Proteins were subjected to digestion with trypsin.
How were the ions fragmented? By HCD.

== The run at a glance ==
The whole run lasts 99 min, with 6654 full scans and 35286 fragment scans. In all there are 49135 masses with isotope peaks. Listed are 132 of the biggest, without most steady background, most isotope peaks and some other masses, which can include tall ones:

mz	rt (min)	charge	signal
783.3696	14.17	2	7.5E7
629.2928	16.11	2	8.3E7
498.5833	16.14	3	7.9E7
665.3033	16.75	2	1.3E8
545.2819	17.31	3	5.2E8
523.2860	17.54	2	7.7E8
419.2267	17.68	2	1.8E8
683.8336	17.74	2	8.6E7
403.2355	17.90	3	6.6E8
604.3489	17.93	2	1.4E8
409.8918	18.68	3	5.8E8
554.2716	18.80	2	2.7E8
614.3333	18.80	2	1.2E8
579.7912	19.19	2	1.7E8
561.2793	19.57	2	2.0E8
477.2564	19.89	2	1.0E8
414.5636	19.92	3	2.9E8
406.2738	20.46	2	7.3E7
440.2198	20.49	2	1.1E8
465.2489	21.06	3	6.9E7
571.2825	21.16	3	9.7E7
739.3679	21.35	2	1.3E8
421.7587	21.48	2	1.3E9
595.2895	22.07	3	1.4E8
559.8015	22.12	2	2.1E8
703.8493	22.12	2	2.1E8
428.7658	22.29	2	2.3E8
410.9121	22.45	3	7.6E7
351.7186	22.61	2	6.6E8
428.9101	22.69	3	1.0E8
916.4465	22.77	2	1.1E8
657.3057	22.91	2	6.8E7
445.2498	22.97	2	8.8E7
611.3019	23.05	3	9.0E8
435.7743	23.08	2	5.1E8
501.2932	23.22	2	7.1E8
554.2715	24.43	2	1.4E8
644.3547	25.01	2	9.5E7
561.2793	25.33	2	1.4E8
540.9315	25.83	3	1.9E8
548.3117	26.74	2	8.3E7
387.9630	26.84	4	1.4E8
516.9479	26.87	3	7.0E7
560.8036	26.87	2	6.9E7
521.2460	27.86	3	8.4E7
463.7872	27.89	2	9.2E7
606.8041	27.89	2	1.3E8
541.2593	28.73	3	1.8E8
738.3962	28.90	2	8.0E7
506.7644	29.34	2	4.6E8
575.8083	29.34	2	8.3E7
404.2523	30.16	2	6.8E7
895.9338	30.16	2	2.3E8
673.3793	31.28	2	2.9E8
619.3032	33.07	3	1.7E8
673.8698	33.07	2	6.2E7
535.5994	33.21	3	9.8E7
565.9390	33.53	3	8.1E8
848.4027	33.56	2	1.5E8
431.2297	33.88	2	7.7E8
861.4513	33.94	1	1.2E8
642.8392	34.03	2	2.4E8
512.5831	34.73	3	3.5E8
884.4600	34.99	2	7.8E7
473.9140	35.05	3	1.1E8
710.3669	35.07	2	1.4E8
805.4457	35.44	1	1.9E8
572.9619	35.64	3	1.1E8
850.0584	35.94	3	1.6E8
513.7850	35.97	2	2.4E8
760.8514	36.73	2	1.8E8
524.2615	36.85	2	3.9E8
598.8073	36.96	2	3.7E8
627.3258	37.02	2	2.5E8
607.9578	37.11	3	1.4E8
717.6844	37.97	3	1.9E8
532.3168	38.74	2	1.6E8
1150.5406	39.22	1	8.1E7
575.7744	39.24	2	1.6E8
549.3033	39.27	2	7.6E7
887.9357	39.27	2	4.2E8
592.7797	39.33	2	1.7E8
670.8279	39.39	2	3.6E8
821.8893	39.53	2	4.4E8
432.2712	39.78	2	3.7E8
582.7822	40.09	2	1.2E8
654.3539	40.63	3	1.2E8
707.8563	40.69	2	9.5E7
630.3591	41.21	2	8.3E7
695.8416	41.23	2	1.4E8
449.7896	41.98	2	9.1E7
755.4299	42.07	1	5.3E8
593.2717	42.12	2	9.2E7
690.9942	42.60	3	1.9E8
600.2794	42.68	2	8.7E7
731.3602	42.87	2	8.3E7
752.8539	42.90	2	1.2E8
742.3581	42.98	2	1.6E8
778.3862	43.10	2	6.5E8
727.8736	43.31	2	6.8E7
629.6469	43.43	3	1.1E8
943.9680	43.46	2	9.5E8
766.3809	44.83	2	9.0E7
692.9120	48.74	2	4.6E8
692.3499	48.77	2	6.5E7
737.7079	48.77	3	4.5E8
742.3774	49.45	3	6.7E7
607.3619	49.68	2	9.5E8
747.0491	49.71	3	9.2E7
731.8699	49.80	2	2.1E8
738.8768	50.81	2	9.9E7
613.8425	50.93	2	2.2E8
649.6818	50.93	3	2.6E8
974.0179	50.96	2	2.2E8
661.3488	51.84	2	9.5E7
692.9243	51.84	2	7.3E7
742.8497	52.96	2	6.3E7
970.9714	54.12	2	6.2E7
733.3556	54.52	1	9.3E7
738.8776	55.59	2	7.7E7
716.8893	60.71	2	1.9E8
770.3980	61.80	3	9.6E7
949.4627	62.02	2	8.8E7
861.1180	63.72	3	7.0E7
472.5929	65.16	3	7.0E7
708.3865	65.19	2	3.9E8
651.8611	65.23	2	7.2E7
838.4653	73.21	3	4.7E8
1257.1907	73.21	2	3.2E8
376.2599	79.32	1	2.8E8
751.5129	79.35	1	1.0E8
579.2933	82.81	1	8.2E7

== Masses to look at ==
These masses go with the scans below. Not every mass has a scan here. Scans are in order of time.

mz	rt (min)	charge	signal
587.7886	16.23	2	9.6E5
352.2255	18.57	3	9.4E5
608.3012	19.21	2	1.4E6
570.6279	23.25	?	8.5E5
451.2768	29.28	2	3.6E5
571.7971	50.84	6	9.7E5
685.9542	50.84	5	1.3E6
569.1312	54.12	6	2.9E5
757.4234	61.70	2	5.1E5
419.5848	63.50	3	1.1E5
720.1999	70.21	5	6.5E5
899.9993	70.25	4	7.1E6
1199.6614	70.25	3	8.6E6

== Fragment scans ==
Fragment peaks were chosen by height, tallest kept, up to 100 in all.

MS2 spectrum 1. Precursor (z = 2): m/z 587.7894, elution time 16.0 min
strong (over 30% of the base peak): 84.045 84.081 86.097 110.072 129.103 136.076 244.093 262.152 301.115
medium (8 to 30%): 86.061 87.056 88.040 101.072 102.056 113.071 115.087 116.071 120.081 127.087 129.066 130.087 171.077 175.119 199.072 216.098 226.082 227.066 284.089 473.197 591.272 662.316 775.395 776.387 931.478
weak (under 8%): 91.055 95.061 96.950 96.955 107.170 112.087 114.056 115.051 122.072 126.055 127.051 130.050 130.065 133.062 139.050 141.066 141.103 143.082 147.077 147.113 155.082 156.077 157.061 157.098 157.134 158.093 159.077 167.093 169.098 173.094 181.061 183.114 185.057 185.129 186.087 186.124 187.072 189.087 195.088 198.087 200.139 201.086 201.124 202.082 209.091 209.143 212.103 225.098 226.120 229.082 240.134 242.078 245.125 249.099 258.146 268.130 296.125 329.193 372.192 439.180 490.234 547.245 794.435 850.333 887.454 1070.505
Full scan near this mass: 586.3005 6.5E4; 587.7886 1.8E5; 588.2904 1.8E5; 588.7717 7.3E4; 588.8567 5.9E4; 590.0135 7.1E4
What it could be:
1. NEGVLATP[Oxidation]DSR	0.75
Peak annotations: {"84.045": "Imm-E-H2O", "86.097": "Imm-L/I", "87.056": "a1+", "88.040": "Imm-D", "102.056": "Imm-E", "112.087": "Imm-R-NH3", "158.093": "y1-NH3+", "175.119": "y1+", "216.098": "a2+", "226.082": "b2-H2O+", "227.066": "b2-NH3+", "244.093": "b2+", "245.125": "y2-NH3+", "262.152": "y2+", "284.089": "b3-NH3+", "301.115": "b3+", "473.197": "y4-NH3+", "591.272": "y5+", "662.316": "y6+", "775.395": "y7+", "931.478": "y9+"}

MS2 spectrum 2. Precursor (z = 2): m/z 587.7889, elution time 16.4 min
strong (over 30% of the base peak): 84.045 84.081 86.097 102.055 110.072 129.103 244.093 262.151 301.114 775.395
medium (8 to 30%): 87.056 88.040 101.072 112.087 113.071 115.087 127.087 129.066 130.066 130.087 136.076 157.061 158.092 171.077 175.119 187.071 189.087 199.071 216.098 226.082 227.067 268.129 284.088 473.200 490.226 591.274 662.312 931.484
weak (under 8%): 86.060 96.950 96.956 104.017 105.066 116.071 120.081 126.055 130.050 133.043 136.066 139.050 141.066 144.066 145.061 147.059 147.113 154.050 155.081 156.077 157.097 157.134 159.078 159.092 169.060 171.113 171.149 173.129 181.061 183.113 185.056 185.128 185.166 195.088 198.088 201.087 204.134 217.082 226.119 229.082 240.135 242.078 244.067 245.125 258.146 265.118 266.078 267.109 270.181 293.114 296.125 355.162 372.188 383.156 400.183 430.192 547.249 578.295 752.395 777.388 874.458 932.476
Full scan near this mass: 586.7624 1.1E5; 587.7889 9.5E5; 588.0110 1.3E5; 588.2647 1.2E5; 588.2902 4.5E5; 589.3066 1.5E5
What it could be:
1. NEGVLATP[Oxidation]DSR	0.75
Peak annotations: {"84.045": "Imm-E-H2O", "86.097": "Imm-L/I", "87.056": "a1+", "88.040": "Imm-D", "102.055": "Imm-E", "112.087": "Imm-R-NH3", "129.103": "internal GV-CO", "157.097": "internal GV", "157.134": "internal LA-CO", "158.092": "y1-NH3+", "159.078": "internal EG-CO", "169.060": "internal EG-H2O", "175.119": "y1+", "185.128": "internal LA", "187.071": "internal EG", "201.087": "internal P[Oxidation]D-CO", "216.098": "a2+", "226.082": "b2-H2O+", "227.067": "b2-NH3+", "229.082": "internal P[Oxidation]D", "244.093": "b2+", "245.125": "y2-NH3+", "262.151": "y2+", "270.181": "internal GVL", "284.088": "b3-NH3+", "301.114": "b3+", "372.188": "a4+", "383.156": "b4-NH3+", "400.183": "b4+", "473.200": "y4-NH3+", "490.226": "y4+", "591.274": "y5+", "662.312": "y6+", "775.395": "y7+", "874.458": "y8+", "931.484": "y9+"}

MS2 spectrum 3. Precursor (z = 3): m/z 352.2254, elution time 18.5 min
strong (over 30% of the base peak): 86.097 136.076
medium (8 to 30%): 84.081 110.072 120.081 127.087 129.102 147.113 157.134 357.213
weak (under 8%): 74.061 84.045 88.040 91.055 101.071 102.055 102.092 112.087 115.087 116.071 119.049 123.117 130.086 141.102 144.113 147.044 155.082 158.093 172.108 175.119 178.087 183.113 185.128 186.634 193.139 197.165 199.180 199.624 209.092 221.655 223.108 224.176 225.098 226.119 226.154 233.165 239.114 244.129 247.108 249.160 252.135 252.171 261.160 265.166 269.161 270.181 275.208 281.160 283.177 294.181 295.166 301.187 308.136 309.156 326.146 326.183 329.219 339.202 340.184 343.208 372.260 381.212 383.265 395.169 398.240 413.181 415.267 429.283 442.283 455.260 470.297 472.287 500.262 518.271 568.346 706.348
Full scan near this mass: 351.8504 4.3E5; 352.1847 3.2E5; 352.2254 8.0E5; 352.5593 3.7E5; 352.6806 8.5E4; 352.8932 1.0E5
What it could be: no reliable match

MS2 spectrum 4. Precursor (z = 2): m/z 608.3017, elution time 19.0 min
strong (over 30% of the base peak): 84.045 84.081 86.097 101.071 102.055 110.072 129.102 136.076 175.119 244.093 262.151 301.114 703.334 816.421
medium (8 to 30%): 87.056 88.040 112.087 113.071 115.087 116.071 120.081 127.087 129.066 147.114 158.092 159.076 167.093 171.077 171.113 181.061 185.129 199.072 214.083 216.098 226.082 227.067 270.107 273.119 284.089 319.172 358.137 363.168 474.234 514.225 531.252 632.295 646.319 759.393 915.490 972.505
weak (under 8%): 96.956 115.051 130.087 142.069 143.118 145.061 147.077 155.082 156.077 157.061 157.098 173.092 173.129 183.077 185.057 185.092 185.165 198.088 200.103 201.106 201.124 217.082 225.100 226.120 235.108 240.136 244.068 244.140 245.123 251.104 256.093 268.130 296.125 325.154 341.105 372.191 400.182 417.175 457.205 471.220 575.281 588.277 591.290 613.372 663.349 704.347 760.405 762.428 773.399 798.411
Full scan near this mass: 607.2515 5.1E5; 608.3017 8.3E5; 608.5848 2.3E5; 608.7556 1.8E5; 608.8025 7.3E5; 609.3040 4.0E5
What it could be:
1. NEGVLATPD[Carbamidomethyl]SR	0.75
Peak annotations: {"84.045": "Imm-E-H2O", "86.097": "Imm-L/I", "87.056": "a1+", "102.055": "Imm-E", "112.087": "Imm-R-NH3", "129.102": "internal GV-CO", "155.082": "internal AT-H2O", "157.098": "internal GV", "158.092": "y1-NH3+", "173.092": "internal AT", "175.119": "y1+", "185.129": "internal LA", "216.098": "a2+", "226.082": "b2-H2O+", "227.067": "b2-NH3+", "244.093": "b2+", "244.140": "y2-H2O+", "245.123": "y2-NH3+", "262.151": "y2+", "270.107": "internal PD[Carbamidomethyl]", "273.119": "a3+", "284.089": "b3-NH3+", "301.114": "b3+", "400.182": "b4+", "417.175": "y3-NH3+", "514.225": "y4-NH3+", "531.252": "y4+", "632.295": "y5+", "703.334": "y6+", "798.411": "y7-H2O+", "816.421": "y7+", "915.490": "y8+", "972.505": "y9+"}

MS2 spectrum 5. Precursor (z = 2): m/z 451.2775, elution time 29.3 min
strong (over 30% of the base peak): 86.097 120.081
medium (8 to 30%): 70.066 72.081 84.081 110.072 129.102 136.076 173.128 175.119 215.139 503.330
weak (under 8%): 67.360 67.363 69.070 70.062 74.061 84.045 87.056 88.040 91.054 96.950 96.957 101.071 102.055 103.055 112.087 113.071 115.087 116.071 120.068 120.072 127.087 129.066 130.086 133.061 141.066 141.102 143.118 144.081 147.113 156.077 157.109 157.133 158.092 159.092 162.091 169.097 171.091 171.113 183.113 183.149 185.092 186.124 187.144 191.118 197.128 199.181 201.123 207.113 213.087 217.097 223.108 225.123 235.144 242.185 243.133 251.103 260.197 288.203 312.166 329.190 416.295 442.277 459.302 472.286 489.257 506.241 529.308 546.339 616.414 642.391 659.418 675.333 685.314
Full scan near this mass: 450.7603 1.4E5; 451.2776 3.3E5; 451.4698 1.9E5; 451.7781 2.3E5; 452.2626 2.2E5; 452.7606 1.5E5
What it could be:
1. ELISLK[Carbamyl]R	0.60
Peak annotations: {"84.045": "Imm-E-H2O", "86.097": "Imm-L/I", "102.055": "a1+", "112.087": "Imm-R-NH3", "157.109": "y1-H2O+", "158.092": "y1-NH3+", "175.119": "y1+", "215.139": "a2+", "225.123": "b2-H2O+", "243.133": "b2+", "329.190": "y2-NH3+", "459.302": "y3+", "529.308": "y4-NH3+", "546.339": "y4+", "642.391": "y5-NH3+", "659.418": "y5+"}

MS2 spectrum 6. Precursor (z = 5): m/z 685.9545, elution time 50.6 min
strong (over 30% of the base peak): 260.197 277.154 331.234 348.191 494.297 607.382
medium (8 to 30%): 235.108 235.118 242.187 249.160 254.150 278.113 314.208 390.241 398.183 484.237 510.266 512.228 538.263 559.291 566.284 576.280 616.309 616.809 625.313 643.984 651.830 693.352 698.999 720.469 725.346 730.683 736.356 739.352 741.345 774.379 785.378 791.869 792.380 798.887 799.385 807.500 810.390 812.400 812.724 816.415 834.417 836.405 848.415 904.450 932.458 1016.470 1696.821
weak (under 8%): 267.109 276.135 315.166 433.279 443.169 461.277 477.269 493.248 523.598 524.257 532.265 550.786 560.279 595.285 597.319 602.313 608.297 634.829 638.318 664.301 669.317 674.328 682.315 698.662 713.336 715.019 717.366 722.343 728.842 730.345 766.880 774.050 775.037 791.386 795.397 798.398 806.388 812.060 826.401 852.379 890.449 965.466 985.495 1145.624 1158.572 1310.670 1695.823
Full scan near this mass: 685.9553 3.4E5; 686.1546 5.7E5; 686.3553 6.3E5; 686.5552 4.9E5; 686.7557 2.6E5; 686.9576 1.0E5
What it could be:
1. LSAEHGSLHK[Carbamidomethyl]NAM[Oxidation]FVPHYNLNANSIIYALK	0.85
Peak annotations: {"235.108": "internal YA", "235.118": "internal PH", "242.187": "y2-H2O+", "249.160": "internal IY-CO", "254.150": "b3-H2O+", "260.197": "y2+", "267.109": "internal EH", "277.154": "internal IY", "278.113": "internal YN", "314.208": "y3-NH3+", "315.166": "internal NSI", "331.234": "y3+", "348.191": "internal IYA", "390.241": "internal IIY", "398.183": "internal PHY", "461.277": "y8++", "477.269": "y4-NH3+", "494.297": "y4+", "510.266": "a5+", "512.228": "internal PHYN", "538.263": "b5+", "550.786": "b10-NH3++", "559.291": "b10++", "595.285": "b6+", "607.382": "y5+", "616.309": "b11++", "616.809": "b11++ M+1", "625.313": "internal PHYNL", "643.984": "b17+++", "651.830": "b12++", "664.301": "b7-H2O+", "682.315": "b7+", "720.469": "y6+", "725.346": "b13++", "736.356": "b19+++", "739.352": "internal PHYNLN", "774.050": "b20+++", "774.379": "b20+++ M+1", "795.397": "b8+", "798.887": "b14++", "799.385": "b14++ M+1", "807.500": "y7+", "812.060": "b21+++", "812.400": "b21+++ M+1", "848.415": "b15++", "932.458": "b9+", "965.466": "b17++", "1695.823": "b15+", "1696.821": "b15+ M+1"}

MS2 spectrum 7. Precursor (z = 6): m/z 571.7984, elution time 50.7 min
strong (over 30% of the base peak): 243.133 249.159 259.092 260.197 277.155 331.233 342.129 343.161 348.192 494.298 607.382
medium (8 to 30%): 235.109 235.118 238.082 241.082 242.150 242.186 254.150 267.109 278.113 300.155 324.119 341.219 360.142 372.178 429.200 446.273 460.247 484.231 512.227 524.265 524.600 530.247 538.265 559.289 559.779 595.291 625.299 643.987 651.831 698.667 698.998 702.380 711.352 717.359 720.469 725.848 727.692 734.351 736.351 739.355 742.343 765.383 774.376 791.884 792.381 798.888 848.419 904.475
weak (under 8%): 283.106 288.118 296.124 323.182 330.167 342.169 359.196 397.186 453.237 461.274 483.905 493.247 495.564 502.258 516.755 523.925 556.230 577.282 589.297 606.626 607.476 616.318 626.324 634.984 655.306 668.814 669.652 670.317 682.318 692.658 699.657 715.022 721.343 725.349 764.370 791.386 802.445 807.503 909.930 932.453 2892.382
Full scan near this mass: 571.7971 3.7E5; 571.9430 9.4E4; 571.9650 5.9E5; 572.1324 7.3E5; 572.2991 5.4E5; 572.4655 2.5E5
Same neutral mass as scan 6, at another charge and at about the same time. The peaks in common include scan 6's b19+++, y2+, y3+, y4+, y5+, y6+, y7+ and y8++.
What it could be:
1. LSAEHGSLHK[Carbamidomethyl]NAM[Oxidation]FVPHYNLNANSIIYALK	0.65
2. LSAEHGSLH[Carbamidomethyl]KNAM[Oxidation]FVPHYNLNANSIIYALK	0.10
Peak annotations for the leading candidate: {"242.186": "y2-H2O+", "254.150": "b3-H2O+", "260.197": "y2+", "288.118": "internal SAE", "331.233": "y3+", "348.192": "internal IYA", "461.274": "y8++", "483.905": "b13+++", "494.298": "y4+", "512.227": "internal PHYN", "538.265": "b5+", "559.289": "b10++", "577.282": "b6-H2O+", "595.291": "b6+", "607.382": "y5+", "616.318": "b11++", "643.987": "b17+++", "651.831": "b12++", "682.318": "b7+", "720.469": "y6+", "725.349": "b13++", "725.848": "b13++ M+1", "736.351": "b19+++", "739.355": "internal PHYNLN", "798.888": "b14++", "807.503": "y7+", "848.419": "b15++", "932.453": "b9+"}

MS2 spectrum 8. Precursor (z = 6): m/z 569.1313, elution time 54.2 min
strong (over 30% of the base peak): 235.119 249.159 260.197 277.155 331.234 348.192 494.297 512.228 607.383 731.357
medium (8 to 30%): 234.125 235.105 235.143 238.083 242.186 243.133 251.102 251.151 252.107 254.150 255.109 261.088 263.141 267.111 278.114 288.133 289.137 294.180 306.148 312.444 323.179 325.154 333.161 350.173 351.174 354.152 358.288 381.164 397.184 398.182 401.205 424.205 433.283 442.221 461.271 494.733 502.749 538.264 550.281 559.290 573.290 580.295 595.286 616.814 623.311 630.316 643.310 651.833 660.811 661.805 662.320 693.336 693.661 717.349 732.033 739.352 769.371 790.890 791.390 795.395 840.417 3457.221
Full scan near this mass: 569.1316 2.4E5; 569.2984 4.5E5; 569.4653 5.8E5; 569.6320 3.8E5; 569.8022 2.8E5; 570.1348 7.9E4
What it could be:
1. LSAEHGSLHK[Carbamidomethyl]NAMFVPHYNLNANSIIYALK	0.20
2. LSAEHGSLH[Carbamidomethyl]KNAMFVPHYNLNANSIIYALK	0.15
Peak annotations for the leading candidate: {"242.186": "y2-H2O+", "254.150": "b3-H2O+", "260.197": "y2+", "289.137": "b6-H2O++", "331.234": "y3+", "348.192": "internal IYA", "398.182": "internal PHY", "401.205": "b4+", "461.271": "y8++", "494.297": "y4+", "512.228": "internal PHYN", "538.264": "b5+", "550.281": "b10-H2O++", "559.290": "b10++", "595.286": "b6+", "607.383": "y5+", "643.310": "b12-NH3++", "651.833": "b12++", "717.349": "b13++", "739.352": "internal PHYNLN", "790.890": "b14++", "791.390": "b14++ M+1", "795.395": "b8+", "840.417": "b15++"}

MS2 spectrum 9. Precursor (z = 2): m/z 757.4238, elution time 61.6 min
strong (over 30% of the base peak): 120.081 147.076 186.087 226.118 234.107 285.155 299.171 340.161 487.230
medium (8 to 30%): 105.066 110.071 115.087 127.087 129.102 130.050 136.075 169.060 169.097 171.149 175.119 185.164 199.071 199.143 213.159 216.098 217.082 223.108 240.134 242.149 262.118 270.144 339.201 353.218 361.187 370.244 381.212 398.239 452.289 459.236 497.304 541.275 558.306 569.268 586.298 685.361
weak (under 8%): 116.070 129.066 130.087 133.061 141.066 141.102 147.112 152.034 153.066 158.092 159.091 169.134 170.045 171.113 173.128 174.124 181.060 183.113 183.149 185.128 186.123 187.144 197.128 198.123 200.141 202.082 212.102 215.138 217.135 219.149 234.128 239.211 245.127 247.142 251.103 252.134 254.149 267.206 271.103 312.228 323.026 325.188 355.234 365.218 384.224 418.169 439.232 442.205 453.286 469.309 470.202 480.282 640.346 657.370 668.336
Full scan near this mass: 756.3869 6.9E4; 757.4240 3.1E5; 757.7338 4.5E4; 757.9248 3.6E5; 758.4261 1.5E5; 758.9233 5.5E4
What it could be:
1. GQLVVVPQNFVVSQ	0.45
Peak annotations: {"120.081": "Imm-F", "129.066": "y1-H2O+", "130.050": "y1-NH3+", "147.076": "y1+", "158.092": "a2+", "169.060": "b2-NH3+", "186.087": "b2+", "216.098": "y2-H2O+", "217.082": "y2-NH3+", "234.107": "y2+", "299.171": "b3+", "312.228": "internal LVV", "325.188": "internal VPQ", "340.161": "internal PQN", "361.187": "internal NFV", "370.244": "a4+", "381.212": "b4-NH3+", "398.239": "b4+", "439.232": "internal VPQN", "469.309": "a5+", "480.282": "b5-NH3+", "487.230": "internal PQNF", "497.304": "b5+", "586.298": "internal PQNFV", "685.361": "internal PQNFVV"}

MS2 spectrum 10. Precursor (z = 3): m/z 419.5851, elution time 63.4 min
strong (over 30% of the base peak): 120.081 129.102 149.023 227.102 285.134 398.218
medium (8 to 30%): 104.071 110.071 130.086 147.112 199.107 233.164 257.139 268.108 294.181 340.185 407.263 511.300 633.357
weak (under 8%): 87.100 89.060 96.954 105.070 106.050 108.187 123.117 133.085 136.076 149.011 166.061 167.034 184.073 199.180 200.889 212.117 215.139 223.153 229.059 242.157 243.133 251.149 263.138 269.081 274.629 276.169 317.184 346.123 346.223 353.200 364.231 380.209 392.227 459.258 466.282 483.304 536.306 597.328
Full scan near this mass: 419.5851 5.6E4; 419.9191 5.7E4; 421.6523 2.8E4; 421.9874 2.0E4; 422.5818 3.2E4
What it could be:
1. FHIILPELFK	0.99
Peak annotations: {"110.071": "Imm-H", "120.081": "Imm-F", "129.102": "y1-H2O+", "130.086": "y1-NH3+", "147.112": "y1+", "199.107": "internal PE-CO", "215.139": "internal EL-CO", "223.153": "internal HI-CO", "227.102": "internal PE", "243.133": "internal EL", "251.149": "internal HI", "257.139": "a2+", "276.169": "y2-H2O+", "285.134": "b2+", "294.181": "y2+", "317.184": "y5++", "340.185": "internal LPE", "364.231": "internal HII", "380.209": "b3-H2O+", "398.218": "b3+", "407.263": "y3+", "483.304": "a4+", "511.300": "b4+", "536.306": "y4+", "633.357": "y5+"}

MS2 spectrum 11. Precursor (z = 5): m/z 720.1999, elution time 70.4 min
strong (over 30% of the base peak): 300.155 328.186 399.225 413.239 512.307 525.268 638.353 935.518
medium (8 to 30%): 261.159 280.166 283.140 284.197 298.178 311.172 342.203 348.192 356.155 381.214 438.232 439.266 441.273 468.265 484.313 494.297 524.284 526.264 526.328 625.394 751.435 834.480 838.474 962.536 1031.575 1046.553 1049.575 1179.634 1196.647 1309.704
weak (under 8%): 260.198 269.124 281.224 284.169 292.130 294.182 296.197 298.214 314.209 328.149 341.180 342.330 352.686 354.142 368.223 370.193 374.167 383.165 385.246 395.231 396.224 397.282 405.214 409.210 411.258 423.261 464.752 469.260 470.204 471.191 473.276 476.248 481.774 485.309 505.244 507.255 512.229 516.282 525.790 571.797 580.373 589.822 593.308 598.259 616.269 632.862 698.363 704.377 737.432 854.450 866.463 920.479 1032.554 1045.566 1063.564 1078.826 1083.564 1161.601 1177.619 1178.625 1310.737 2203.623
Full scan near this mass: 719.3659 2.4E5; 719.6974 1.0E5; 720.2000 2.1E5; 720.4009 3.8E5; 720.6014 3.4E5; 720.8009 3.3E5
What it could be:
1. VLDLAIPVNKPGQLQSFLLSGTQNQPSLLSGFSK	0.90
Peak annotations: {"261.159": "internal FL", "280.166": "internal PSL-H2O", "283.140": "internal PGQ", "292.130": "internal SGF", "296.197": "internal LLS-H2O", "298.178": "internal PSL", "298.214": "internal LAI", "300.155": "internal DLA", "311.172": "y6-NH3++", "314.209": "internal LLS", "328.186": "b3+", "342.203": "internal LDL", "348.192": "internal SFL", "374.167": "internal SGTQ", "381.214": "y3+", "396.224": "internal PGQL", "405.214": "internal LSGF", "411.258": "internal PSLL", "413.239": "internal LDLA", "423.261": "b4-H2O+", "438.232": "y4+", "439.266": "internal PVNK", "441.273": "b4+", "468.265": "y9++", "476.248": "internal LQSF", "484.313": "a5+", "494.297": "b5-H2O+", "507.255": "y5-H2O+", "512.307": "b5+", "524.284": "internal PGQLQ", "525.268": "y5+", "625.394": "b6+", "638.353": "y6+", "751.435": "y7+", "838.474": "y8+", "935.518": "y9+", "1045.566": "y10-H2O+", "1046.553": "y10-NH3+", "1063.564": "y10+", "1177.619": "y11+", "1178.625": "y11+ M+1"}

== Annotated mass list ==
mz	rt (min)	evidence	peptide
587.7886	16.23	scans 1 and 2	NEGVLATP[Oxidation]DSR (uncertain)
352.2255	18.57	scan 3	unknown
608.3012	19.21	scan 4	NEGVLATPD[Carbamidomethyl]SR (uncertain)
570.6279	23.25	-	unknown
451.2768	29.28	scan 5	ELISLK[Carbamyl]R (uncertain)
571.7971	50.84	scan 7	LSAEHGSLHK[Carbamidomethyl]NAM[Oxidation]FVPHYNLNANSIIYALK (uncertain)
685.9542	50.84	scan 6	LSAEHGSLHK[Carbamidomethyl]NAM[Oxidation]FVPHYNLNANSIIYALK
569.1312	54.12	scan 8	LSAEHGSLHK[Carbamidomethyl]NAMFVPHYNLNANSIIYALK (only a guess)
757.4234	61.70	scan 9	GQLVVVPQNFVVSQ (only a guess)
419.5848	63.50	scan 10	FHIILPELFK
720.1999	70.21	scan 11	VLDLAIPVNKPGQLQSFLLSGTQNQPSLLSGFSK
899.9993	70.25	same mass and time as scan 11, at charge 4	VLDLAIPVNKPGQLQSFLLSGTQNQPSLLSGFSK
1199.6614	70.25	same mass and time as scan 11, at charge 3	VLDLAIPVNKPGQLQSFLLSGTQNQPSLLSGFSK